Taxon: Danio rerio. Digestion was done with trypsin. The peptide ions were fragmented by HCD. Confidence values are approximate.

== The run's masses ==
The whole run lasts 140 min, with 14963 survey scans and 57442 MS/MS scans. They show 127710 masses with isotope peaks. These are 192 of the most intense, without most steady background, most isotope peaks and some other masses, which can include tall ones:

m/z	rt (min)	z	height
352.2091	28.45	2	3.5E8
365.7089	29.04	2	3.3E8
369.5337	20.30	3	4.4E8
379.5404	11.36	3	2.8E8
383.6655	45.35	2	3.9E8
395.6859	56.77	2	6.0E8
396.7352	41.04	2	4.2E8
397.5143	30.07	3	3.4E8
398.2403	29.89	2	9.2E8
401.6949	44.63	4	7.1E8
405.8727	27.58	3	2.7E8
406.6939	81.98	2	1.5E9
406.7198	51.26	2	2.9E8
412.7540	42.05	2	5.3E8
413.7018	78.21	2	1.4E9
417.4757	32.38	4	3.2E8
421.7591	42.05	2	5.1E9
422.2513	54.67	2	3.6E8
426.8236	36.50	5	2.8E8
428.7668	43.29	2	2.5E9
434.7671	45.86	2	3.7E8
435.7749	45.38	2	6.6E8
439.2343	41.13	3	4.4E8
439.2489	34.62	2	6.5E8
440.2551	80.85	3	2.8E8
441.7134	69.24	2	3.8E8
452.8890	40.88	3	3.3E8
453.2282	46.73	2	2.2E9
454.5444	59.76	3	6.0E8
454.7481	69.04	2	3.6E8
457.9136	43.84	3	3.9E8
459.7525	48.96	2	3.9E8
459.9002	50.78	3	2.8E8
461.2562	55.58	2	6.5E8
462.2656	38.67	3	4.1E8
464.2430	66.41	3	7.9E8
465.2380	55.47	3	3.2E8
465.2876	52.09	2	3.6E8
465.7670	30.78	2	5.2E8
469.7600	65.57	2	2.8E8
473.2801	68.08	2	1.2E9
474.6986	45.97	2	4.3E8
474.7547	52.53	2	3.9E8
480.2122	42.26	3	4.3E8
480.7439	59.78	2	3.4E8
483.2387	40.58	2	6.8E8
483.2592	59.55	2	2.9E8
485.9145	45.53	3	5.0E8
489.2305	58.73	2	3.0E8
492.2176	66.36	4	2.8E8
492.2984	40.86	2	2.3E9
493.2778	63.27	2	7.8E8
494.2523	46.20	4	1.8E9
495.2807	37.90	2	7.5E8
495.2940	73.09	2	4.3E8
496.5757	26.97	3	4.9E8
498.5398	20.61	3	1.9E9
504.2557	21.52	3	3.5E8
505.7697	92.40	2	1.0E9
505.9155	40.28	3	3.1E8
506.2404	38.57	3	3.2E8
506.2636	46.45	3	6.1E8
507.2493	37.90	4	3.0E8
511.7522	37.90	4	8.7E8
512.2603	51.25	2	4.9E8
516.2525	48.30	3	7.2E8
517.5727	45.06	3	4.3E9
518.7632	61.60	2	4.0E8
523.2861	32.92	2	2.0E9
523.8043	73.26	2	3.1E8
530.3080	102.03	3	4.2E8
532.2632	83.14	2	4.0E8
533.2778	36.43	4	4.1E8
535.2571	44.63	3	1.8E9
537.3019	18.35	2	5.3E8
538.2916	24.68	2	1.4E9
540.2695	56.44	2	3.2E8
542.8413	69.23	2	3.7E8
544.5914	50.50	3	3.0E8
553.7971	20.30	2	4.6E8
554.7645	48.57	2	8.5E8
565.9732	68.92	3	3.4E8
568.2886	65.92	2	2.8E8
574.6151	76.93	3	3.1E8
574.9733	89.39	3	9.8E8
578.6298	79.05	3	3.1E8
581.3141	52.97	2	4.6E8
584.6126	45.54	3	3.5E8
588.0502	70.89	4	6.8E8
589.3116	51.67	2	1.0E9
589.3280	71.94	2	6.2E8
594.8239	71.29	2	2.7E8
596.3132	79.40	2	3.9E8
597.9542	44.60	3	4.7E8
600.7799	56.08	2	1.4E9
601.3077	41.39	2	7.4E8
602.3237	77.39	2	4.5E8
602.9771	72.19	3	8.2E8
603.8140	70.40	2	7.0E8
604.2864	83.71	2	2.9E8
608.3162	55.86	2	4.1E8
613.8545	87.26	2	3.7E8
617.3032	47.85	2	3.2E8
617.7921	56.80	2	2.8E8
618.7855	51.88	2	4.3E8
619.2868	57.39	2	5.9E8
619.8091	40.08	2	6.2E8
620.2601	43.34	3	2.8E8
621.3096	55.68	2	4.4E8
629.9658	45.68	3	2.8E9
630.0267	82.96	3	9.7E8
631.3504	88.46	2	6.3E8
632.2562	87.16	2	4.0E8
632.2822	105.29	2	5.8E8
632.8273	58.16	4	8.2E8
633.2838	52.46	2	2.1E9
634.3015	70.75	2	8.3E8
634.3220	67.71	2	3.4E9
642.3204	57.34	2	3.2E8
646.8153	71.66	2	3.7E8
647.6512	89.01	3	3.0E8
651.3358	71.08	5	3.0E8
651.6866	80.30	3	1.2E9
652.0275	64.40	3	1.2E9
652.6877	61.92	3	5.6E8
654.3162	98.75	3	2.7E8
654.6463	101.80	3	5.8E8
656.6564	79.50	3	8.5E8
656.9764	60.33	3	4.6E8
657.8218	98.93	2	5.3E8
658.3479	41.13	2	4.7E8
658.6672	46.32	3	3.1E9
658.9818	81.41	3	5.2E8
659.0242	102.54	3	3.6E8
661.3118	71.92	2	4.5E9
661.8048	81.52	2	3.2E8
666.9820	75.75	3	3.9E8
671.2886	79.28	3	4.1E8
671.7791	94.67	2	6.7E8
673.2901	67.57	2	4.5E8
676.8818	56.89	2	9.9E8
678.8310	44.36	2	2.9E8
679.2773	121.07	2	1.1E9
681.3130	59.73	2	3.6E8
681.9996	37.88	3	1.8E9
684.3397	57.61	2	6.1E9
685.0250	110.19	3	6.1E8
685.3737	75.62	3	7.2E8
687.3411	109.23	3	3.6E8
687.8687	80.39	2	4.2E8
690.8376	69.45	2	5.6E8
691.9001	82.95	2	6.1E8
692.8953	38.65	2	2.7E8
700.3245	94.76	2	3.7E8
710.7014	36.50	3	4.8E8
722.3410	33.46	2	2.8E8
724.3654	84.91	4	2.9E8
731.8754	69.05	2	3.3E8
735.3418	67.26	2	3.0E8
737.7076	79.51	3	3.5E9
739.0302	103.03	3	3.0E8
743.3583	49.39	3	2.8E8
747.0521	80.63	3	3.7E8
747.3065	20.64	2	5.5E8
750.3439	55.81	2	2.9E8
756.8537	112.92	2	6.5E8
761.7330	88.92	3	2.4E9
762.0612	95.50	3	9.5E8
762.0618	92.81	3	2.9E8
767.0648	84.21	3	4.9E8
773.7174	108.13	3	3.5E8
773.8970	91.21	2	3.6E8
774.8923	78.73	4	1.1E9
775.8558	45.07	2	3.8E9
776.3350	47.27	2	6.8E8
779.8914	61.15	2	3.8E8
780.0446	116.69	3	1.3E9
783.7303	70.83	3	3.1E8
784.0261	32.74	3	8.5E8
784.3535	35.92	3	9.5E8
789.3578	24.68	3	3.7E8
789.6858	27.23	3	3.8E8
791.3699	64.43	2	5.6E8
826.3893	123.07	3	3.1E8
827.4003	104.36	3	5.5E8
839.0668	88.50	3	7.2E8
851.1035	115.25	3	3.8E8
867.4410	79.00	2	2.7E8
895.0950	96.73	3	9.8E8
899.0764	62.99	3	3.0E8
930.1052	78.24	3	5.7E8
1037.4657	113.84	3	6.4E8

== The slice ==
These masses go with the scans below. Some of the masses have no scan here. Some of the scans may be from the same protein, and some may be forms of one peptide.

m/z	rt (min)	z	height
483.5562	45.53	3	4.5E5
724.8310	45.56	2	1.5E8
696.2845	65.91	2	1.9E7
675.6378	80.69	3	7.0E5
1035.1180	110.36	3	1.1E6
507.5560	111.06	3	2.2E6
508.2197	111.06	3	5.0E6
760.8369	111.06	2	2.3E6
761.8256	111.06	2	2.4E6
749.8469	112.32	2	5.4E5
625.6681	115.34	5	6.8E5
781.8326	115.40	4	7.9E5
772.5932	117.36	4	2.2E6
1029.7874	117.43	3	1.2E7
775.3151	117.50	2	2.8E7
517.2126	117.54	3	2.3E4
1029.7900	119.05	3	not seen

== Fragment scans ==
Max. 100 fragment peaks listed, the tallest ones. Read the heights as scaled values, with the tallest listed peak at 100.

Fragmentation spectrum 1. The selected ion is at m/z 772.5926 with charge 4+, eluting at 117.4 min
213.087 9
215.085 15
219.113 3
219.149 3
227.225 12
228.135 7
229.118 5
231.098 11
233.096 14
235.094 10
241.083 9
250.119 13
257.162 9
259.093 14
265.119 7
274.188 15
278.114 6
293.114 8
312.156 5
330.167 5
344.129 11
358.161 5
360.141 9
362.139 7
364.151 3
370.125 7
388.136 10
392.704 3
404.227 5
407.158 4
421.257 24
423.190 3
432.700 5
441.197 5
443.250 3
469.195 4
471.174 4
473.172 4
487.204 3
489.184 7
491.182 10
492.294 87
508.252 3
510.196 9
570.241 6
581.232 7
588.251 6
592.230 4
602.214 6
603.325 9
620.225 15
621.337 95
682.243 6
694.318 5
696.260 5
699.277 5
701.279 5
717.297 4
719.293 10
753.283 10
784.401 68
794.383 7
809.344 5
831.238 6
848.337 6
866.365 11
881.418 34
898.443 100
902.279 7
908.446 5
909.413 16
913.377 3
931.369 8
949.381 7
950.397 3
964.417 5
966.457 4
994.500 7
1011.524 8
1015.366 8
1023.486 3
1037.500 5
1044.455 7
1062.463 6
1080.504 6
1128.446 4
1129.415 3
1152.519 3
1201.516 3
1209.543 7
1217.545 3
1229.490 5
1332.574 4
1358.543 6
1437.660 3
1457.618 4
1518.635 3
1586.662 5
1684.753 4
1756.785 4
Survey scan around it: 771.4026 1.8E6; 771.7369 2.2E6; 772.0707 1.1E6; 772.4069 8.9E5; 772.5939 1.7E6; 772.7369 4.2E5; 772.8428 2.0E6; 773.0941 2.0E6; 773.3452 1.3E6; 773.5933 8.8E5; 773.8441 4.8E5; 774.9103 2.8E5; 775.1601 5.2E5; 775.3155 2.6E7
Peptide: MTEEEVETLLAGHEDAN[+0.9840]GC[+45.9877]INYEAFVR
Chance of being right: 0.90
Explained peaks:
898.443	y7+
621.337	y5+
492.294	y4+
784.401	y6+
881.418	y7-NH3+
421.257	y3+
909.413	y24+++
215.085	b2-H2O+
620.225	b5+
274.188	y2+
259.093	internal EE
233.096	b2+
250.119	internal NY-CO
344.129	b3-H2O+
231.098	internal TE
719.293	b6+
388.136	internal EEE
491.182	b4+
241.083	internal EE-H2O
257.162	y2-NH3+
213.087	internal TE-H2O
603.325	y5-H2O+
360.141	internal TEE
931.369	b8-H2O+
1011.524	y8+
293.114	internal YE
994.500	y8-NH3+
370.125	internal EEE-H2O
1044.455	b9-H2O+
228.135	internal IN
265.119	internal YE-CO
949.381	b8+
489.184	internal TEEE
362.139	b3+
848.337	b7+
1062.463	b9+
602.214	b5-H2O+
278.114	internal NY
330.167	internal VET
701.279	b6-H2O+
229.118	internal EV
358.161	internal EEV
312.156	internal VET-H2O
404.227	y3-NH3+
964.417	b18++
407.158	internal NYE
1332.574	y11+
473.172	b4-H2O+
1684.753	b15+
592.230	a5+
392.704	y6++
364.151	internal YEA
443.250	internal VETL
1217.545	y10+
219.113	internal AF
487.204	internal EEEV
1518.635	y13+

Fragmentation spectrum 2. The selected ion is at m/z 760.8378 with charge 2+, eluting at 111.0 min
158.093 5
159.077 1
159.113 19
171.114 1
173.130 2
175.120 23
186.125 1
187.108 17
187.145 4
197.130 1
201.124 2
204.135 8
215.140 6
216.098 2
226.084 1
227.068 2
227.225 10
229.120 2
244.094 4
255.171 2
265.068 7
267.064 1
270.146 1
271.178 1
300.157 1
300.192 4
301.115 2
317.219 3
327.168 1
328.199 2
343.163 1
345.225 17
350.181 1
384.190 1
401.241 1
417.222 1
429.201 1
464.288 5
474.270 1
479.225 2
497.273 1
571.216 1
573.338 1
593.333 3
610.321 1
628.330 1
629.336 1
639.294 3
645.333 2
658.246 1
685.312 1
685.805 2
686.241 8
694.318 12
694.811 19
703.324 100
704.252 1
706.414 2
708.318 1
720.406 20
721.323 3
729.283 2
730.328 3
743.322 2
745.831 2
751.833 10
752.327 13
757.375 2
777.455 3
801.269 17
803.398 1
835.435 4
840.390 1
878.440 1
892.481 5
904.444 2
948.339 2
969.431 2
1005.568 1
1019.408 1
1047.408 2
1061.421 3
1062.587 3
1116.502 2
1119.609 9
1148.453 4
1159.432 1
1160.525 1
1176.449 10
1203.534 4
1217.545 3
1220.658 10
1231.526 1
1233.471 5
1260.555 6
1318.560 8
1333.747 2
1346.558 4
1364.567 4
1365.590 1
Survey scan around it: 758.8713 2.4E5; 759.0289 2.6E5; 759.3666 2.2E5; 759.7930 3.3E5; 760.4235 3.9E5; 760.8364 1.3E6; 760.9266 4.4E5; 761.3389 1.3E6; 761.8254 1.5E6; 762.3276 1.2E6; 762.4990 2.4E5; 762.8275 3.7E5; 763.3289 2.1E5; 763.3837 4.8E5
Peptide: DQGSFEDFVEGLR + a sodium ion in place of a proton (+21.982 Da) (site open)
Chance of being right: 0.90
Explained peaks:
703.324	y12++
175.120	y1+
720.406	y6+
694.811	y12-NH3++
345.225	y3+
801.269	b7+
752.327	precursor-NH3++
694.318	y12-H2O++
751.833	precursor-H2O++
1176.449	b10+
1318.560	a12+
686.241	b6+
1260.555	y11-NH3+
1233.471	b11+
158.093	y1-NH3+
835.435	y7+
1346.558	b12+
1148.453	a10+
244.094	b2+
1203.534	y10-NH3+
639.294	y11++
216.098	a2+
201.124	internal VE-CO
328.199	y3-NH3+
301.115	b3+
969.431	y8-NH3+
229.120	internal VE
1116.502	y9-NH3+
227.068	b2-NH3+
948.339	b8+
1047.408	b9+
271.178	y2-NH3+
1019.408	a9+
658.246	a6+
474.270	y4+
573.338	y5+
300.157	internal EGL
171.114	internal GL
226.084	b2-H2O+
1159.432	b10-NH3+

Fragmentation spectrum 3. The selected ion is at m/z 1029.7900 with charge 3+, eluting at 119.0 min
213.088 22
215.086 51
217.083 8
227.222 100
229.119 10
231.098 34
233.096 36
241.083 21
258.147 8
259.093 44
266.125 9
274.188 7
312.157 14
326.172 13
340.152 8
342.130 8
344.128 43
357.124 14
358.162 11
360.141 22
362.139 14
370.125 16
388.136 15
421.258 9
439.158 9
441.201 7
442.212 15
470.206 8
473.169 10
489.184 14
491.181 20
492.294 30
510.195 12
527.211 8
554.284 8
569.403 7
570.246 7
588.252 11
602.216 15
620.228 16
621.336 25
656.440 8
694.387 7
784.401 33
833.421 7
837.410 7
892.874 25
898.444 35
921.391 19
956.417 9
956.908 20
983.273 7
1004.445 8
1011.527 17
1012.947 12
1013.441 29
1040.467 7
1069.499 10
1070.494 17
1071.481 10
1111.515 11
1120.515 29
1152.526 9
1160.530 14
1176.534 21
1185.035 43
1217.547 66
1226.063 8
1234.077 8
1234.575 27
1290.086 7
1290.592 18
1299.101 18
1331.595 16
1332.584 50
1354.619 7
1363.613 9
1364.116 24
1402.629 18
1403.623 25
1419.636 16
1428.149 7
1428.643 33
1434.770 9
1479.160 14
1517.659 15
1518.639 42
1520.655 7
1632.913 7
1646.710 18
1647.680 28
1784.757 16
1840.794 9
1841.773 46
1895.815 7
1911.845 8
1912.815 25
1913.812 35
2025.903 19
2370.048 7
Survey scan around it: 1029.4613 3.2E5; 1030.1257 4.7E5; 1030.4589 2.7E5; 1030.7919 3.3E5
Same neutral mass as scan 1, at another charge, but 2 min later. Recurring here: scan 1's y4+, y5+, y6+, y7+, y8+, y10+, y11+ and y13+.
Peptide: MTEEEVETLLAGHEDAN[+0.9840]GC[+45.9877]INYEAFVR
Chance of being right: 0.80
Explained peaks:
1217.547	y10+
215.086	b2-H2O+
1332.584	y11+
1841.773	y16+
259.093	internal EE
344.128	b3-H2O+
1185.035	y21++
1518.639	y13+
233.096	b2+
1913.812	y17+ iso1
898.444	y7+
231.098	internal TE
784.401	y6+
492.294	y4+
1013.441	y18++
1120.515	y20++
1647.680	y14+
1234.575	y22++
1403.623	y12+
1912.815	y17+
621.336	y5+
892.874	y15++
1364.116	y24++ iso1
213.088	internal TE-H2O
360.141	internal TEE
241.083	internal EE-H2O
1176.534	y21-NH3++
491.181	b4+
956.908	y17++
2025.903	y18+
921.391	y16++
1299.101	y23++
1290.592	y23-NH3++
1011.527	y8+
1419.636	y25-NH3++
370.125	internal EEE-H2O
1784.757	y15+
620.228	b5+
388.136	internal EEE
602.216	b5-H2O+
1160.530	y9+
489.184	internal TEEE
362.139	b3+
1111.515	y20-H2O++
358.162	internal EEV
473.169	b4-H2O+
229.119	internal EV
421.258	y3+
266.125	internal AGH
1363.613	y24++
439.158	internal GHED
340.152	internal EEV-H2O
1004.445	y18-H2O++
342.130	internal TEE-H2O
1226.063	y22-NH3++
1428.149	y25++
274.188	y2+
1290.086	y23-H2O++
1354.619	y24-H2O++

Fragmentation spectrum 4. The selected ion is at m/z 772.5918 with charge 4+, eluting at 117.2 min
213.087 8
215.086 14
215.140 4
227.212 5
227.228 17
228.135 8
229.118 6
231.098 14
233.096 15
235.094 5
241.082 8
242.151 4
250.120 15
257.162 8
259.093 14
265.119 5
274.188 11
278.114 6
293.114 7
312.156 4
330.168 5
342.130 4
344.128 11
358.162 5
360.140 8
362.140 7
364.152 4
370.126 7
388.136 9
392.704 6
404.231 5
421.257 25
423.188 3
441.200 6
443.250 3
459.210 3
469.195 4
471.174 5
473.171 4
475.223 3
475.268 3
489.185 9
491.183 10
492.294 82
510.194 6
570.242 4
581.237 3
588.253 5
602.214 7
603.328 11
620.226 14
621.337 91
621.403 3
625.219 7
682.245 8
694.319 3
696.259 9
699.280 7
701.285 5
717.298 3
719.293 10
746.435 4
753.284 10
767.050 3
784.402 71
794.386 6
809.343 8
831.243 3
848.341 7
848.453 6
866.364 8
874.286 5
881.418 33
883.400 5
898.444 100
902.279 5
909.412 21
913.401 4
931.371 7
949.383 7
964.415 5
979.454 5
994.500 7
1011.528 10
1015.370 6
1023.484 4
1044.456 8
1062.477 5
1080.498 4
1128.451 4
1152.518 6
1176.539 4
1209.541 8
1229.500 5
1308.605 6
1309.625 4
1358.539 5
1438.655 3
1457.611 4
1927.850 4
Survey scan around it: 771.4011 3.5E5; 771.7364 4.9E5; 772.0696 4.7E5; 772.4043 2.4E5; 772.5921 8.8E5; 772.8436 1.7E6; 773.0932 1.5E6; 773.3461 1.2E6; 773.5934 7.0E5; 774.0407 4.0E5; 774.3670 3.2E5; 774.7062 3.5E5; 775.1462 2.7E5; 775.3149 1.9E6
Same precursor as scan 1 and at about the same time. Recurring here: scan 1's y3+, y4+, y5+, y6+, y6++, y7+, y8+ and y24+++.
Peptide: MTEEEVETLLAGHEDAN[+0.9840]GC[+45.9877]INYEAFVR
Chance of being right: 0.70
Explained peaks:
898.444	y7+
621.337	y5+
492.294	y4+
784.402	y6+
881.418	y7-NH3+
421.257	y3+
909.412	y24+++
250.120	internal NY-CO
233.096	b2+
259.093	internal EE
620.226	b5+
215.086	b2-H2O+
231.098	internal TE
274.188	y2+
603.328	y5-H2O+
344.128	b3-H2O+
1011.528	y8+
491.183	b4+
719.293	b6+
388.136	internal EEE
489.185	internal TEEE
360.140	internal TEE
1044.456	b9-H2O+
228.135	internal IN
257.162	y2-NH3+
213.087	internal TE-H2O
241.082	internal EE-H2O
994.500	y8-NH3+
293.114	internal YE
931.371	b8-H2O+
949.383	b8+
602.214	b5-H2O+
362.140	b3+
370.126	internal EEE-H2O
848.341	b7+
229.118	internal EV
392.704	y6++
278.114	internal NY
404.231	y3-NH3+
330.168	internal VET
265.119	internal YE-CO
1062.477	b9+
964.415	b18++
701.285	b6-H2O+
358.162	internal EEV
242.151	internal LAG
215.140	internal TL
342.130	internal TEE-H2O
312.156	internal VET-H2O
473.171	b4-H2O+
364.152	internal YEA
443.250	internal VETL
459.210	internal EVET
475.268	y4-NH3+

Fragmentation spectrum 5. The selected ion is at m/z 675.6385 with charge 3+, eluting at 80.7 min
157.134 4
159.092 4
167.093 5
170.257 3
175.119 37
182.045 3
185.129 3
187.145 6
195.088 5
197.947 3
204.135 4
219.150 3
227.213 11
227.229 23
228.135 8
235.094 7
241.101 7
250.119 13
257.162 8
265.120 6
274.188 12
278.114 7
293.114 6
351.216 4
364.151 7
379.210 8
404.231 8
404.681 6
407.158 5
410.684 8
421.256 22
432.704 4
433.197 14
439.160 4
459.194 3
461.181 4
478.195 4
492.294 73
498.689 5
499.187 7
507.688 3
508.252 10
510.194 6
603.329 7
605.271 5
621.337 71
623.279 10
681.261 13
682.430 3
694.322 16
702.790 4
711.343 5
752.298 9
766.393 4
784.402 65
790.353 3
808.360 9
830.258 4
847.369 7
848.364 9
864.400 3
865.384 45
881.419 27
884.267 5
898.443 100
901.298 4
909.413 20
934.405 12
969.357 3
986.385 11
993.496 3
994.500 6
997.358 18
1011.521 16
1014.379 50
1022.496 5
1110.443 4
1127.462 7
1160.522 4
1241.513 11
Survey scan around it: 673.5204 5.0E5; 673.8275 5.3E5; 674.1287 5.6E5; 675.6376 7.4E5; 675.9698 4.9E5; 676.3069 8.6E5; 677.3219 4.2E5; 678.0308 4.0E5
Against scan 1, this peptide measures about 1062.45 Da lighter. The peaks in common include scan 1's y2+, y3+, y4+, y5+, y6+, y7+ and y8+. Shifted by that mass, divided by the ion's charge: that scan's b18++ to 433.197 (b9++ here).
Peptide: LAGHEDANGC[+45.9877]INYEAFVR
Chance of being right: 0.90
Explained peaks:
898.443	y7+
492.294	y4+
621.337	y5+
784.402	y6+
1014.379	b10+
865.384	b9+
175.119	y1+
881.419	y7-NH3+
421.256	y3+
997.358	b10-NH3+
694.322	b7+
1011.521	y8+
433.197	b9++
250.119	internal NY-CO
274.188	y2+
1241.513	b12+
986.385	a10+
623.279	b6+
508.252	b5+
808.360	b8+
257.162	y2-NH3+
228.135	internal IN
404.231	y3-NH3+
379.210	b4+
847.369	b9-H2O+
364.151	internal YEA
603.329	y5-H2O+
1127.462	b11+
278.114	internal NY
265.120	internal YE-CO
293.114	internal YE
994.500	y8-NH3+
404.681	b8++
195.088	internal GH
407.158	internal NYE
167.093	internal GH-CO
498.689	b10-H2O++
605.271	b6-H2O+
157.134	a2+
1110.443	b11-NH3+
439.160	internal GHED
1160.522	y9+
351.216	a4+
766.393	y6-H2O+
702.790	b13++
478.195	internal NYEA
185.129	b2+
790.353	b8-H2O+

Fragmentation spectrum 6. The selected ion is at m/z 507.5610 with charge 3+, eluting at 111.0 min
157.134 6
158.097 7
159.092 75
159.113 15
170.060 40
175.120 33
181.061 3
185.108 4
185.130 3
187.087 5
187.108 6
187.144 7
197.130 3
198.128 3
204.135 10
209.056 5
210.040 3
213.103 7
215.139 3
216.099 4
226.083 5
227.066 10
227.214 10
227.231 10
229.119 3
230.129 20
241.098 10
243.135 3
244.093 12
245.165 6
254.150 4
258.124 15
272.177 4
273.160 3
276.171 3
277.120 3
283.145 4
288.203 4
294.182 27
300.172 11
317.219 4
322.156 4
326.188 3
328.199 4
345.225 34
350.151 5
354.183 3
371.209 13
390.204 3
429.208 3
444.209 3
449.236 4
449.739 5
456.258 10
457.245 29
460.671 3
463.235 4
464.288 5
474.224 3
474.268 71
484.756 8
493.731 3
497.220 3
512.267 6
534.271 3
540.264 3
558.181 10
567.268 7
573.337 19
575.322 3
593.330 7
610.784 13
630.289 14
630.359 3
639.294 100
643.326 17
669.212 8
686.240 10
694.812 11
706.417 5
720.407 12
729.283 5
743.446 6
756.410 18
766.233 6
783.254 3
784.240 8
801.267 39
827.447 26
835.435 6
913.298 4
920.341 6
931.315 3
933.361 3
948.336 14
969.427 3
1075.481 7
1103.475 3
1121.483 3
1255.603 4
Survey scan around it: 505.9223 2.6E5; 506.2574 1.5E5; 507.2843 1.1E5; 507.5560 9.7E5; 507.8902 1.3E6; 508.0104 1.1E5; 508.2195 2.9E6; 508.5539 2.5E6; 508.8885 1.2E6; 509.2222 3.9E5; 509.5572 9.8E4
The same neutral mass as scan 2, in a different charge state and at about the same time. The peaks in common include scan 2's b8+, y1+, y3+, y4+, y5+, y6+, y7+ and y11++.
Peptide: DQGSFEDFVEGLR and a sodium ion in place of a proton (+21.982 Da), position not fixed by the fragments
Chance of being right: 0.90
Explained peaks:
639.294	y11++
474.268	y4+
801.267	b7+
345.225	y3+
175.120	y1+
457.245	y4-NH3+
573.337	y5+
630.289	y11-H2O++
948.336	b8+
610.784	y10++
720.407	y6+
244.093	b2+
694.812	y12-NH3++
227.066	b2-NH3+
686.240	b6+
456.258	y4-H2O+
669.212	b6-NH3+
784.240	b7-NH3+
567.268	y9++
835.435	y7+
920.341	a8+
226.083	b2-H2O+
216.099	a2+
288.203	y2+
328.199	y3-NH3+
493.731	y8++
931.315	b8-NH3+
229.119	internal VE
969.427	y8-NH3+
783.254	b7-H2O+

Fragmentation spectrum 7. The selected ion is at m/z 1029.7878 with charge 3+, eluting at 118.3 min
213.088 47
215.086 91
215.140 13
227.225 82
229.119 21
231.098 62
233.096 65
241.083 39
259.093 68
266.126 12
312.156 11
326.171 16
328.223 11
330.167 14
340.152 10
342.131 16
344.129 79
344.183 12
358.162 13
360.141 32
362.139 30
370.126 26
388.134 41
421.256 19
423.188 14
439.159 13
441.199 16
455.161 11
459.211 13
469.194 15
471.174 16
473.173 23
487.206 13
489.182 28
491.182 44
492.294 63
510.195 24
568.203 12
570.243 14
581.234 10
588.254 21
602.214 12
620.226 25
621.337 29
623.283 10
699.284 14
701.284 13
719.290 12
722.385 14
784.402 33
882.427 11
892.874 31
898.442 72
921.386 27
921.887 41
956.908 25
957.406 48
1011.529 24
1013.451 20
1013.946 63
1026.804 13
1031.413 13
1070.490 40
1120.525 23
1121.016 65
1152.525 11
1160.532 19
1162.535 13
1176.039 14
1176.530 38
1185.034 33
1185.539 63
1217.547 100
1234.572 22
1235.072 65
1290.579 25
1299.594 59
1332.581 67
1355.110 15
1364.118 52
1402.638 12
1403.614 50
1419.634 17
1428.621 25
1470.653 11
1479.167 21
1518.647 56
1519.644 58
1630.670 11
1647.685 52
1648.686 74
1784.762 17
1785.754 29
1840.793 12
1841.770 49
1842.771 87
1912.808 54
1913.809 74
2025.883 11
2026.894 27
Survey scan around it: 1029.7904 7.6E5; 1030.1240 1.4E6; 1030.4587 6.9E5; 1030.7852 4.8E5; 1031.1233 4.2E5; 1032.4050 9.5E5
Same neutral mass as scan 1, at another charge. Shared peaks include scan 1's y4+, y5+, y6+, y7+, y8+, y10+, y11+ and y13+.
Peptide: MTEEEVETLLAGHEDAN[+0.9840]GC[+45.9877]INYEAFVR
Chance of being right: 0.90
Explained peaks:
1217.547	y10+
215.086	b2-H2O+
1842.771	y16+ iso1
344.129	b3-H2O+
1648.686	y14+ iso1
1913.809	y17+ iso1
898.442	y7+
259.093	internal EE
1332.581	y11+
233.096	b2+
1185.539	y21++ iso1
492.294	y4+
231.098	internal TE
1519.644	y13+ iso1
1518.647	y13+
1912.808	y17+
1647.685	y14+
1403.614	y12+
1841.770	y16+
957.406	y17++ iso1
213.088	internal TE-H2O
491.182	b4+
921.887	y16++ iso1
388.134	internal EEE
241.083	internal EE-H2O
1176.530	y21-NH3++
784.402	y6+
1185.034	y21++
360.141	internal TEE
892.874	y15++
362.139	b3+
621.337	y5+
489.182	internal TEEE
921.386	y16++
370.126	internal EEE-H2O
1290.579	y23-NH3++
956.908	y17++
620.226	b5+
1011.529	y8+
473.173	b4-H2O+
1234.572	y22++
229.119	internal EV
1013.451	y18++
421.256	y3+
1160.532	y9+
1419.634	y25-NH3++
342.131	internal TEE-H2O
326.171	internal ETL-H2O
1355.110	y24-NH3++
330.167	internal VET
1176.039	y21-H2O++
487.206	internal EEEV
701.284	b6-H2O+
439.159	internal GHED
215.140	internal TL
358.162	internal EEV
459.211	internal EVET
266.126	internal AGH
344.183	internal ETL
719.290	b6+
602.214	b5-H2O+
2025.883	y18+
328.223	internal TLL
1630.670	y14-NH3+
312.156	internal VET-H2O
340.152	internal EEV-H2O

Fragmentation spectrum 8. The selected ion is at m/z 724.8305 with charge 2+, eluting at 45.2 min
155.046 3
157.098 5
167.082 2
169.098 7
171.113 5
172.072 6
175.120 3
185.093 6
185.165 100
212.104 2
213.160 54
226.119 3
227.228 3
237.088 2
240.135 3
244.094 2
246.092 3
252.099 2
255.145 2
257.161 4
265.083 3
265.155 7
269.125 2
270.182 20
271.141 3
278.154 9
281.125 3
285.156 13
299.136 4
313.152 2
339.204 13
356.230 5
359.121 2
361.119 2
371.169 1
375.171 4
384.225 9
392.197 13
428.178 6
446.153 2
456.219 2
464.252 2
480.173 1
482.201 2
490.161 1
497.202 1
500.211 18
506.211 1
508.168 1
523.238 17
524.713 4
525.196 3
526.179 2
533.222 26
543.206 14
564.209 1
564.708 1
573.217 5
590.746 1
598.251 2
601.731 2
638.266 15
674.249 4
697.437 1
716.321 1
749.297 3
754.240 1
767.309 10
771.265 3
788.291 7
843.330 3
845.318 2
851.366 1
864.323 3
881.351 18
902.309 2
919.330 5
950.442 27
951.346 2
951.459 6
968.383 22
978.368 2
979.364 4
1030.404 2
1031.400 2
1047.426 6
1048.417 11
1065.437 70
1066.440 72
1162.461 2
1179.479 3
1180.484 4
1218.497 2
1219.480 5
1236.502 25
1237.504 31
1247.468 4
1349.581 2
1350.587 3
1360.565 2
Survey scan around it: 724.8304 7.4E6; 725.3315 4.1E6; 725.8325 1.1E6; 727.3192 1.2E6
Peptide: VLGNPSNEDMNMK
Chance of being right: 0.99
Explained peaks:
185.165	a2+
1066.440	y9+ iso1
1065.437	y9+
213.160	b2+
1237.504	y11+ iso1
533.222	y9++
1236.502	y11+
968.383	y8+
270.182	b3+
881.351	y7+
523.238	y4+
638.266	y5+
543.206	internal PSNED
392.197	y3+
285.156	internal LGN
1048.417	y9-NH3+
767.309	y6+
384.225	b4+
278.154	y2+
172.072	internal GN
1047.426	y9-H2O+
185.093	internal PS
428.178	internal PSNE
157.098	internal PS-CO
356.230	a4+
1219.480	y11-NH3+
171.113	internal LG
1180.484	y10+ iso1
375.171	y3-NH3+
524.713	y9-NH3++
299.136	internal NPS
674.249	internal PSNEDM
1179.479	y10+
246.092	internal MN
749.297	y6-H2O+
864.323	y7-NH3+
281.125	internal NPS-H2O
1350.587	y12+ iso1
359.121	internal NED
361.119	internal DMN
244.094	internal NE
167.082	internal PS-H2O
212.104	internal NP
269.125	internal GNP
1349.581	y12+
1218.497	y11-H2O+
446.153	internal SNED
1162.461	y10-NH3+
464.252	b5-NH3+
506.211	y4-NH3+
490.161	internal NEDM
716.321	precursor-NH3++

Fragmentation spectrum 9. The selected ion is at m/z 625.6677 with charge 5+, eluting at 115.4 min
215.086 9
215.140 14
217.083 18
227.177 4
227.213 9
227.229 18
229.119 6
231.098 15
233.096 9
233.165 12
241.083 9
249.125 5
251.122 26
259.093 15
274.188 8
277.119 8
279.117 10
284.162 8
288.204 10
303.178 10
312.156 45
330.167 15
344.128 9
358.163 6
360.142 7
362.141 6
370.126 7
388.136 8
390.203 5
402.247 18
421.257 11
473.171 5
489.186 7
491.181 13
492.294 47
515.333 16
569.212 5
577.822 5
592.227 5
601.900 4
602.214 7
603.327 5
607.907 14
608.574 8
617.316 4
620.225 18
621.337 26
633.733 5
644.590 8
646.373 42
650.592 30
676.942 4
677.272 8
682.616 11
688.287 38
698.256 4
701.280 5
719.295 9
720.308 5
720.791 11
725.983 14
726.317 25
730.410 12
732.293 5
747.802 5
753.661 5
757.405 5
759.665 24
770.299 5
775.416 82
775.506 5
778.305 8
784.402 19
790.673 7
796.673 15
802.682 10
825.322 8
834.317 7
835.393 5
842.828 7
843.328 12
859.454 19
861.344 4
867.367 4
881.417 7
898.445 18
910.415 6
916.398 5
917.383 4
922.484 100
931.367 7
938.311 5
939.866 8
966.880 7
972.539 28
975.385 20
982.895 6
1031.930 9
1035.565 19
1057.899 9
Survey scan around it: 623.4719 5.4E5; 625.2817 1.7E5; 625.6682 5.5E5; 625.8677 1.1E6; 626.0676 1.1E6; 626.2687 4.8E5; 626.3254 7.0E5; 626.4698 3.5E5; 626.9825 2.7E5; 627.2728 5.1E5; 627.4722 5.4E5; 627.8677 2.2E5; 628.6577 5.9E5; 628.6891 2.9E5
Peptide: MTEEEVETLLAGHEDANGC[Methylthio]INYEAFVR with a calcium ion in place of two protons (+37.947 Da) (unlocalised)
Chance of being right: 0.40
Explained peaks:
492.294	y4+
312.156	internal VET-H2O
688.287	y18+++
650.592	y17+++
621.337	y5+
726.317	y19+++ iso1
759.665	y20+++
975.385	y17++
784.402	y6+
620.225	b5+
898.445	y7+
330.167	internal VET
725.983	y19+++
607.907	y15+++
491.181	b4+
843.328	y14++ iso1
421.257	y3+
802.682	y21+++
215.086	b2-H2O+
233.096	b2+
719.295	b6+
344.128	b3-H2O+
1031.930	y18++
388.136	internal EEE
778.305	y13++
939.866	y16++
274.188	y2+
360.142	internal TEE
842.828	y14++
931.367	b8-H2O+
966.880	y17-NH3++
370.126	internal EEE-H2O
834.317	y14-NH3++
602.214	b5-H2O+
489.186	internal TEEE
881.417	y7-NH3+
982.895	b18++
362.141	b3+
358.163	internal EEV
701.280	b6-H2O+
603.327	y5-H2O+
592.227	a5+
473.171	b4-H2O+

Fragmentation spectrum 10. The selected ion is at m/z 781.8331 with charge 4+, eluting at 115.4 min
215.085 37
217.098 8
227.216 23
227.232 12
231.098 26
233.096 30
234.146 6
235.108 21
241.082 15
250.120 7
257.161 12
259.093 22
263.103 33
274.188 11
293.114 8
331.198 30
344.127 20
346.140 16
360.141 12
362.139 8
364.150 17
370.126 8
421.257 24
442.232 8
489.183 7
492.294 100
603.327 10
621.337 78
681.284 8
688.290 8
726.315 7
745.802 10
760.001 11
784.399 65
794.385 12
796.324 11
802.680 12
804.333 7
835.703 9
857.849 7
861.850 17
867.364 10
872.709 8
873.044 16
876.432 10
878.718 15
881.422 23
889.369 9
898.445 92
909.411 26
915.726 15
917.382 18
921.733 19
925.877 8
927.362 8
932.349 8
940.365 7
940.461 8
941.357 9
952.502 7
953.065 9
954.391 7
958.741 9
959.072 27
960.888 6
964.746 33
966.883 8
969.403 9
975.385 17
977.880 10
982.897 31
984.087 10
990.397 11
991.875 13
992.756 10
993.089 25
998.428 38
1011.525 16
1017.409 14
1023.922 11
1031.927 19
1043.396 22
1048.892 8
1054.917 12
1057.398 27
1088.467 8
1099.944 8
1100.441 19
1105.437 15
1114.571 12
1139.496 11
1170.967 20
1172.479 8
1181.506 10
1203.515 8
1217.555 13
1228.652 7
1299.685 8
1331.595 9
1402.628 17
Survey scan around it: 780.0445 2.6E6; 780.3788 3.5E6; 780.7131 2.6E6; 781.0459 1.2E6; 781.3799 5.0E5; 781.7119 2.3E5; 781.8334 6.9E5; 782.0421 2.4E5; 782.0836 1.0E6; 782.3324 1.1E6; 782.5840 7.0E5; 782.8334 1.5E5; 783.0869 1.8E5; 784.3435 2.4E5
Peptide: MTEEEVETLLAGHEDANGC[Methylthio]INYEAFVR with a calcium ion in place of two protons (+37.947 Da) (unlocalised)
Chance of being right: 0.40
Explained peaks:
492.294	y4+
898.445	y7+
621.337	y5+
784.399	y6+
998.428	y26+++
215.085	b2-H2O+
964.746	y25+++
982.897	b18++
233.096	b2+
1057.398	b19++
231.098	internal TE
421.257	y3+
881.422	y7-NH3+
259.093	internal EE
1170.967	b21++
344.127	b3-H2O+
921.733	y24+++
1031.927	y18++
1402.628	y12+
975.385	y17++
364.150	internal YEA
861.850	b15++
346.140	internal YEA-H2O
1011.525	y8+
241.082	internal EE-H2O
878.718	y23+++
1217.555	y10+
257.161	y2-NH3+
802.680	y21+++
360.141	internal TEE
274.188	y2+
603.327	y5-H2O+
835.703	y22+++
1331.595	y11+
1048.892	b19-NH3++
293.114	internal YE
688.290	y18+++
1088.467	y19++
362.139	b3+
1203.515	y21++
489.183	internal TEEE
954.391	b17++

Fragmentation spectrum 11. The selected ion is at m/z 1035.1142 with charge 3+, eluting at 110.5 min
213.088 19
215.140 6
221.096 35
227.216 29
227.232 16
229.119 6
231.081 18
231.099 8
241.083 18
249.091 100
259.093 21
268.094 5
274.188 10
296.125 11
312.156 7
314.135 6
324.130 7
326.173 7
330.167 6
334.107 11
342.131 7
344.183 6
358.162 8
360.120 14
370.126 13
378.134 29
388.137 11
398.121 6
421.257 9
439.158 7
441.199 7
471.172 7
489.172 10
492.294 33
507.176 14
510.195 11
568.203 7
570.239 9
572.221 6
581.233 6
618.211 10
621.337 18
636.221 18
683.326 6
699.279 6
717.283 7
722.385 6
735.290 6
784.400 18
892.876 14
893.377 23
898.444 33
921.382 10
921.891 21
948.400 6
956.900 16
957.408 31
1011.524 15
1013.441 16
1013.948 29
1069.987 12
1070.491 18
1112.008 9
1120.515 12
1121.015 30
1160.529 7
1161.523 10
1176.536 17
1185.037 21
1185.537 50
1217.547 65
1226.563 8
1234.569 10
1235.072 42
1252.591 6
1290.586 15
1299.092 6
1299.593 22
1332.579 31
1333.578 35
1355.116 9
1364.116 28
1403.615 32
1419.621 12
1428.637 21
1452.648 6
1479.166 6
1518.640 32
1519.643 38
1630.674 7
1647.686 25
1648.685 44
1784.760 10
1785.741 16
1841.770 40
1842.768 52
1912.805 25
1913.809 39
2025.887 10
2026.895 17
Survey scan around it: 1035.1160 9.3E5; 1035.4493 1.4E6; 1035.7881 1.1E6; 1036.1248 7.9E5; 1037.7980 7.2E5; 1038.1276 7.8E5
Against scan 7, the neutral mass is about 15.98 Da heavier. Recurring here: that scan's y16+, y16++, y17+, y17++, y18+, y18++, y21++ and y22++.
Peptide: M[+15.9949]TEEEVETLLAGHEDAN[+0.9840]GC[+45.9877]INYEAFVR
Chance of being right: 0.90
Explained peaks:
249.091	b2+
1217.547	y10+
1842.768	y16+ iso1
1185.537	y21++ iso1
1648.685	y14+ iso1
1841.770	y16+
1913.809	y17+ iso1
1519.643	y13+ iso1
1333.578	y11+ iso1
221.096	a2+
492.294	y4+
898.444	y7+
1518.640	y13+
1403.615	y12+
957.408	y17++ iso1
1332.579	y11+
1121.015	y20++ iso1
378.134	b3+
1013.948	y18++ iso1
1647.686	y14+
1912.805	y17+
893.377	y15++ iso1
921.891	y16++ iso1
259.093	internal EE
1185.037	y21++
213.088	internal TE-H2O
231.081	b2-H2O+
1070.491	y19++ iso1
636.221	b5+
784.400	y6+
241.083	internal EE-H2O
621.337	y5+
2026.895	y18+ iso1
956.900	y17++
1013.441	y18++
1290.586	y23-NH3++
1011.524	y8+
507.176	b4+
360.120	b3-H2O+
892.876	y15++
370.126	internal EEE-H2O
1069.987	y19++
1419.621	y25-NH3++
1120.515	y20++
388.137	internal EEE
1161.523	y9+ iso1
618.211	b5-H2O+
489.172	b4-H2O+
921.382	y16++
2025.887	y18+
1784.760	y15+
1234.569	y22++
274.188	y2+
421.257	y3+
1112.008	y20-NH3++
358.162	internal EEV
231.099	internal TE
1160.529	y9+
439.158	internal GHED
717.283	b6-H2O+
326.173	internal ETL-H2O
324.130	internal GHE
312.156	internal VET-H2O
948.400	y17-NH3++
229.119	internal EV
314.135	b3-CH4SO+
344.183	internal ETL
1299.092	y23++
330.167	internal VET
735.290	b6+
572.221	b5-CH4SO+
215.140	internal TL

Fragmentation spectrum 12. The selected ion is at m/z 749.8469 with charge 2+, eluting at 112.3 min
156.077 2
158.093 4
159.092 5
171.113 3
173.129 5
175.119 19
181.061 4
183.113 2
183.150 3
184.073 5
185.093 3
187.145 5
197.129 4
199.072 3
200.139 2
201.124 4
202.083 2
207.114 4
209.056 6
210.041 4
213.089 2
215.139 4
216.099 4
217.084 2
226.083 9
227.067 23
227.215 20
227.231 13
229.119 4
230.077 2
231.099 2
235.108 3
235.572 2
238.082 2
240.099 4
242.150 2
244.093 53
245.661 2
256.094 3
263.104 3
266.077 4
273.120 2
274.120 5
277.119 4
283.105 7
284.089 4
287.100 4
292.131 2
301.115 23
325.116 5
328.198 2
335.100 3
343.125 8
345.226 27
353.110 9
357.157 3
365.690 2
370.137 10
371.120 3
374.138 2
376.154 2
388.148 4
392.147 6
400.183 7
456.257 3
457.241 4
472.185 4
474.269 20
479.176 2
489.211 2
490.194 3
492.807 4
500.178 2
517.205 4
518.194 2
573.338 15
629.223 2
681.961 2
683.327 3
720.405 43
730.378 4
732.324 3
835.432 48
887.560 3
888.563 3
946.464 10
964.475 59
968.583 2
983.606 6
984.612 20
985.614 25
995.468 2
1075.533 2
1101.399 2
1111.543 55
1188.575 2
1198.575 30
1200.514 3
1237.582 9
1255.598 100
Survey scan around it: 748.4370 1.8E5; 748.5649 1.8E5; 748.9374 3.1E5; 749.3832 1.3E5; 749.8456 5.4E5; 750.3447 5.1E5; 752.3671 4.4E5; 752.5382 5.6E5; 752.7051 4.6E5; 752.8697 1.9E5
Against scan 2, the neutral mass is about 21.98 Da lighter. Shared peaks include that scan's b2+, b3+, y1+, y3+, y4+, y5+, y6+ and y7+.
Peptide: DQGSFEDFVEGLR
Chance of being right: 0.99
Explained peaks:
1255.598	y11+
964.475	y8+
1111.543	y9+
244.093	b2+
835.432	y7+
720.405	y6+
1198.575	y10+
345.226	y3+
227.067	b2-NH3+
301.115	b3+
474.269	y4+
175.119	y1+
573.338	y5+
370.137	b4-H2O+
946.464	y8-H2O+
1237.582	y11-H2O+
226.083	b2-H2O+
283.105	b3-H2O+
392.147	internal FED
274.120	internal GSF-H2O
284.089	b3-NH3+
277.119	internal FE
158.093	y1-NH3+
201.124	internal VE-CO
207.114	internal SF-CO
229.119	internal VE
388.148	b4+
216.099	a2+
517.205	b5-H2O+
457.241	y4-NH3+
371.120	b4-NH3+
263.104	internal DF
683.327	y12-H2O++
456.257	y4-H2O+
235.108	internal SF
171.113	internal GL
273.120	a3+
374.138	internal FED-H2O
518.194	b5-NH3+
328.198	y3-NH3+
292.131	internal GSF
479.176	internal SFED

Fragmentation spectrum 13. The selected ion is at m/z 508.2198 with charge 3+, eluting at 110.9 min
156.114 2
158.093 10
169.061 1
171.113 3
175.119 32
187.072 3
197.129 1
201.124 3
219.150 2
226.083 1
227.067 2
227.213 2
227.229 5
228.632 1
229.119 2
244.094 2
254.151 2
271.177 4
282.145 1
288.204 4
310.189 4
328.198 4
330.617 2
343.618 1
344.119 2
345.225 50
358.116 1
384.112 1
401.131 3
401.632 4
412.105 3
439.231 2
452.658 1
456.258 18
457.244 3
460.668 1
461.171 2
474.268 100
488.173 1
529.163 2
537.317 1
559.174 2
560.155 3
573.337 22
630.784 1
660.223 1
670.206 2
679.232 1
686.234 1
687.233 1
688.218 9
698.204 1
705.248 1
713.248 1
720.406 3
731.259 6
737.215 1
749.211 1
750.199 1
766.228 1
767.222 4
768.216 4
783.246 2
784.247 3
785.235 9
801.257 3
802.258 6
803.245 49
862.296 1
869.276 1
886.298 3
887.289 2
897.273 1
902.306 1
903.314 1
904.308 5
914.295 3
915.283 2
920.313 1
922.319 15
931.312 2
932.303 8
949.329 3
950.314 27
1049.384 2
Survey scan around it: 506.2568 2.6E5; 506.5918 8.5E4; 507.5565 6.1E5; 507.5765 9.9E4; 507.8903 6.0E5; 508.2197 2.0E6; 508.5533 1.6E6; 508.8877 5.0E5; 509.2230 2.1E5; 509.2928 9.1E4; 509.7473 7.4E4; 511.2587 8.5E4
Against scan 12, this peptide measures about 23.96 Da heavier. Recurring here: scan 12's y1+, y3+, y4+, y5+ and y6+. Moved by the same mass: that scan's b4+ to 412.105.
Peptide: DQGSFEDFVEGLR with an aluminium ion in place of three protons (+23.958 Da); the site is not settled
Chance of being right: 0.90
Explained peaks:
474.268	y4+
345.225	y3+
803.245	b7+
175.119	y1+
950.314	b8+
573.337	y5+
456.258	y4-H2O+
922.319	a8+
158.093	y1-NH3+
785.235	b7-H2O+
688.218	b6+
932.303	b8-H2O+
328.198	y3-NH3+
271.177	y2-NH3+
288.204	y2+
720.406	y6+
457.244	y4-NH3+
171.113	internal GL
187.072	internal EG
201.124	internal VE-CO
412.105	b4+
559.174	b5+
670.206	b6-H2O+
229.119	internal VE
1049.384	b9+
228.632	y4-H2O++
169.061	internal EG-H2O
660.223	a6+
384.112	a4+

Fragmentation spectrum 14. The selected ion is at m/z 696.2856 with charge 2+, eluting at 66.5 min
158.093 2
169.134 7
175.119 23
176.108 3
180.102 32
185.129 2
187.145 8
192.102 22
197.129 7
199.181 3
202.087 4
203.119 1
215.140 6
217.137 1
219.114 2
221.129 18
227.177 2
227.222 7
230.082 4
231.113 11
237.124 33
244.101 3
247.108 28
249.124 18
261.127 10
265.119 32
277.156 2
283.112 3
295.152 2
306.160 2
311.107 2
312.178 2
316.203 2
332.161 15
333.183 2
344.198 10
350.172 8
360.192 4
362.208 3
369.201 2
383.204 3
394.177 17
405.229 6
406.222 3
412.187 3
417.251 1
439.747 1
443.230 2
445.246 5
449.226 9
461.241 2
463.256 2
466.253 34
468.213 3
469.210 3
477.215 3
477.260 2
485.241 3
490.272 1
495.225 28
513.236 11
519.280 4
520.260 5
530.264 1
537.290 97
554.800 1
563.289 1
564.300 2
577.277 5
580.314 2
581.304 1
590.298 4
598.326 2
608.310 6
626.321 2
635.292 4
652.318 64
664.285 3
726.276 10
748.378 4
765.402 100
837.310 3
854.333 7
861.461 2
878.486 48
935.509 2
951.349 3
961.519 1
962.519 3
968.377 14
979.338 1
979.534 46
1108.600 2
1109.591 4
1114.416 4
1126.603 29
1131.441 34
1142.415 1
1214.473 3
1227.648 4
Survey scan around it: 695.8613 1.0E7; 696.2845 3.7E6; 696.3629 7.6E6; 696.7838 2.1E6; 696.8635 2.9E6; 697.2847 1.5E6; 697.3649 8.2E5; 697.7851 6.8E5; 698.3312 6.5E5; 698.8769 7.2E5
Peptide: IM[+15.9949]YNQC[+45.9877]GDVMR
Chance of being right: 0.90
Explained peaks:
1131.441	y9+
175.119	y1+
968.377	y8+
726.276	y6+
261.127	b2+
197.129	b2-CH4SO+
854.333	y7+
405.229	y3+
577.277	y5+
520.260	y4+
1114.416	y9-NH3+
360.192	b3-CH4SO+
664.285	precursor-CH4SO++
1214.473	y10-CH4SO+
951.349	y8-NH3+
837.310	y7-NH3+
158.093	y1-NH3+
306.160	y2+
Probably co-isolated: YTFTIIDAPGHR, 2+, precursor 695.86. Ions: b2+ 265.119, y2+ 312.178, y3+ 369.201, b3+ 412.187, y4+ 466.253, b4+ 513.236, y5+ 537.290, b5+ 626.321, y6+ 652.318, y7+ 765.402, y8+ 878.486, y9+ 979.534, y10+ 1126.603, y11+ 1227.648

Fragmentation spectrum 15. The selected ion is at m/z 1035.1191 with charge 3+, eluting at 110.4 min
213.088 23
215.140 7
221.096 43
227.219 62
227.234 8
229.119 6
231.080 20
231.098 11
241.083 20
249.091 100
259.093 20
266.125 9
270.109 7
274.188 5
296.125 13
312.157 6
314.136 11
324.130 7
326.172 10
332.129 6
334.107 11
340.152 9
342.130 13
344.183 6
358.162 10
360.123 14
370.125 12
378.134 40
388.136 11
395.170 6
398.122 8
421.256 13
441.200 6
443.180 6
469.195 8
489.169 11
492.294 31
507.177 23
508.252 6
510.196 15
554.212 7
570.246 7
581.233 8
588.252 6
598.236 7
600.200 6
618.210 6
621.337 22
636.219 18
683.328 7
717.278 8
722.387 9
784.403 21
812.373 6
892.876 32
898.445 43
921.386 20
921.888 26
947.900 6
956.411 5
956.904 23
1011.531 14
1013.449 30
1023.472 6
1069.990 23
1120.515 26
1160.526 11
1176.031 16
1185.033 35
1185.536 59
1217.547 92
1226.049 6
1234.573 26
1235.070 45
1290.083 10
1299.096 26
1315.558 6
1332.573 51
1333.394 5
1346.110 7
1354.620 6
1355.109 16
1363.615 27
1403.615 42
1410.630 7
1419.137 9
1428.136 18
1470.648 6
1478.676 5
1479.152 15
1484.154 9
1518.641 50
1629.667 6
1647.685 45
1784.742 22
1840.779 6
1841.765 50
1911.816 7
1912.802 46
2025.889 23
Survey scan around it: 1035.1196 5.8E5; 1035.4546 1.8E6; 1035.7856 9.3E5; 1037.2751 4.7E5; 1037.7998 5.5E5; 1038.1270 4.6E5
The same precursor as scan 11 and at about the same time. Recurring here: scan 11's y17++, y18+, y18++, y19++, y20++, y21++, y22++ and y23++.
Peptide: M[+15.9949]TEEEVETLLAGHEDAN[+0.9840]GC[+45.9877]INYEAFVR
Chance of being right: 0.90
Explained peaks:
249.091	b2+
1217.547	y10+
1185.536	y21++ iso1
1332.573	y11+
1518.641	y13+
1841.765	y16+
1912.802	y17+
1235.070	y22++ iso1
1647.685	y14+
221.096	a2+
898.445	y7+
1403.615	y12+
378.134	b3+
1185.033	y21++
892.876	y15++
492.294	y4+
1013.449	y18++
1363.615	y24++
1120.515	y20++
921.888	y16++ iso1
1299.096	y23++
1234.573	y22++
2025.889	y18+
956.904	y17++
1069.990	y19++
213.088	internal TE-H2O
507.177	b4+
621.337	y5+
1784.742	y15+
784.403	y6+
241.083	internal EE-H2O
259.093	internal EE
921.386	y16++
231.080	b2-H2O+
636.219	b5+
1428.136	y25++
1176.031	y21-H2O++
1355.109	y24-NH3++
1011.531	y8+
360.123	b3-H2O+
421.256	y3+
370.125	internal EEE-H2O
1160.526	y9+
388.136	internal EEE
231.098	internal TE
314.136	b3-CH4SO+
489.169	b4-H2O+
326.172	internal ETL-H2O
358.162	internal EEV
1290.083	y23-H2O++
1419.137	y25-H2O++
266.125	internal AGH
340.152	internal EEV-H2O
717.278	b6-H2O+
324.130	internal GHE
215.140	internal TL
395.170	internal AGHE
947.900	y17-H2O++
1226.049	y22-NH3++
344.183	internal ETL
443.180	b4-CH4SO+
618.210	b5-H2O+
1315.558	y11-NH3+
229.119	internal EV
1629.667	y14-H2O+
274.188	y2+

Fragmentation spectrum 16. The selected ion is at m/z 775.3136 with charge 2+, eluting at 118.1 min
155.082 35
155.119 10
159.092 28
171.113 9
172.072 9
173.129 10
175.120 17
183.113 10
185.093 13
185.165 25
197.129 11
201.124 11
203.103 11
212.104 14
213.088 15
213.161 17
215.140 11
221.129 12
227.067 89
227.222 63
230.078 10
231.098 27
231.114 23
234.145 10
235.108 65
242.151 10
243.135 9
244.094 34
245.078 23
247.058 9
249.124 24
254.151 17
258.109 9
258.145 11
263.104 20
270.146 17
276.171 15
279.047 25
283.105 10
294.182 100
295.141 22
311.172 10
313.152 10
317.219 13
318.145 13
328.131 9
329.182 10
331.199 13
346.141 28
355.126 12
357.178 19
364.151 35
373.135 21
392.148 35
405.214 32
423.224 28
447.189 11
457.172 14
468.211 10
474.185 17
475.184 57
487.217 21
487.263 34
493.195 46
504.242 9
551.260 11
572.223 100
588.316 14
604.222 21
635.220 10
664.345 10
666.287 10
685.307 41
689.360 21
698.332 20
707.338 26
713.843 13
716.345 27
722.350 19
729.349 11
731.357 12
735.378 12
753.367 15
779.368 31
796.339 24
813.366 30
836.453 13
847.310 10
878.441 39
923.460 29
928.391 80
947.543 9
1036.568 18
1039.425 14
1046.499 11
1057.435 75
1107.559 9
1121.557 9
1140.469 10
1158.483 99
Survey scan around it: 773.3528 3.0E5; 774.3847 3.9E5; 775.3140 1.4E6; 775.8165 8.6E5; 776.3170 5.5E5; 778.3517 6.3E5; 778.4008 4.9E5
Peptide: [+42.0106]-SDFTEDQIC[+45.9877]EFK
Chance of being right: 0.90
Explained peaks:
294.182	y2+
572.223	y4+
1158.483	y9+
227.067	b2-H2O+
928.391	y7+
1057.435	y8+
235.108	internal DF-CO
475.184	b4-H2O+
493.195	b4+
685.307	y5+
364.151	a3+
392.148	b3+
244.094	internal DQ
405.214	y3-H2O+
813.366	y6+
423.224	y3+
231.098	internal TE
279.047	internal C[+45.9877]E
249.124	internal FT
796.339	y6-NH3+
231.114	internal FT-H2O
245.078	b2+
373.135	internal EDQ
604.222	b5-H2O+
263.104	internal DF
357.178	internal DQI
474.185	internal TEDQ
213.088	internal TE-H2O
276.171	y2-H2O+
1039.425	y8-H2O+
355.126	internal EDQ-H2O
221.129	internal FT-CO
203.103	internal TE-CO
847.310	b7-H2O+
242.151	internal QI
1140.469	y9-H2O+

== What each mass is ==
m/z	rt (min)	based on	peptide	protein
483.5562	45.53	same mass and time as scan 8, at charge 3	VLGNPSNEDMNMK	a variant or close relative of Uncharacterized protein isoform X4 (A0A8M6Z3P2)
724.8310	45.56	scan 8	VLGNPSNEDMNMK	a variant or close relative of Uncharacterized protein isoform X4 (A0A8M6Z3P2)
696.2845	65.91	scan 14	IM[+15.9949]YNQC[+45.9877]GDVMR	a variant or close relative of Uncharacterized protein isoform X4 (A0A8M6Z3P2)
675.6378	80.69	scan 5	LAGHEDANGC[+45.9877]INYEAFVR	a variant or close relative of Uncharacterized protein isoform X4 (A0A8M6Z3P2)
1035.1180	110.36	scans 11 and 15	M[+15.9949]TEEEVETLLAGHEDAN[+0.9840]GC[+45.9877]INYEAFVR	a variant or close relative of Uncharacterized protein isoform X4 (A0A8M6Z3P2)
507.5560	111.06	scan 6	DQGSFEDFVEGLR with a sodium ion in place of a proton (+21.982 Da); the site is not settled	a variant or close relative of Uncharacterized protein isoform X4 (A0A8M6Z3P2)
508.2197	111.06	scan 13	DQGSFEDFVEGLR plus an aluminium ion in place of three protons (+23.958 Da), site not determined	a variant or close relative of Uncharacterized protein isoform X4 (A0A8M6Z3P2)
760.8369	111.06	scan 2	DQGSFEDFVEGLR + a sodium ion in place of a proton (+21.982 Da) (site open)	a variant or close relative of Uncharacterized protein isoform X4 (A0A8M6Z3P2)
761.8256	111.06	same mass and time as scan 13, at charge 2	DQGSFEDFVEGLR with an aluminium ion in place of three protons (+23.958 Da); the site is not settled	a variant or close relative of Uncharacterized protein isoform X4 (A0A8M6Z3P2)
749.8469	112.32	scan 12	DQGSFEDFVEGLR	a variant or close relative of Uncharacterized protein isoform X4 (A0A8M6Z3P2)
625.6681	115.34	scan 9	MTEEEVETLLAGHEDANGC[Methylthio]INYEAFVR + a calcium ion in place of two protons (+37.947 Da) (site open) (only a guess)	a variant or close relative of Uncharacterized protein isoform X4 (A0A8M6Z3P2), if the peptide is right
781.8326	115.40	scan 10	MTEEEVETLLAGHEDANGC[Methylthio]INYEAFVR plus a calcium ion in place of two protons (+37.947 Da), site not determined (only a guess)	a variant or close relative of Uncharacterized protein isoform X4 (A0A8M6Z3P2), if the peptide is right
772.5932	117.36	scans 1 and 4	MTEEEVETLLAGHEDAN[+0.9840]GC[+45.9877]INYEAFVR	a variant or close relative of Uncharacterized protein isoform X4 (A0A8M6Z3P2)
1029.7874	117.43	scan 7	MTEEEVETLLAGHEDAN[+0.9840]GC[+45.9877]INYEAFVR	a variant or close relative of Uncharacterized protein isoform X4 (A0A8M6Z3P2)
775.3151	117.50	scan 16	[+42.0106]-SDFTEDQIC[+45.9877]EFK	a variant or close relative of Uncharacterized protein isoform X4 (A0A8M6Z3P2)
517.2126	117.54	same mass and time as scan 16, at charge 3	[+42.0106]-SDFTEDQIC[+45.9877]EFK	a variant or close relative of Uncharacterized protein isoform X4 (A0A8M6Z3P2)
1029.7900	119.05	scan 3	MTEEEVETLLAGHEDAN[+0.9840]GC[+45.9877]INYEAFVR (uncertain)	a variant or close relative of Uncharacterized protein isoform X4 (A0A8M6Z3P2), if the peptide is right

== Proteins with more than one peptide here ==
- Scans 1, 2, 5, 6, 7, 8, 11, 12, 13, 14, 15 and 16: 6 peptides of Uncharacterized protein isoform X4 (hm:zehn1575, A0A8M6Z3P2) or of its close relatives. Scans 3, 4, 9 and 10 may belong here too.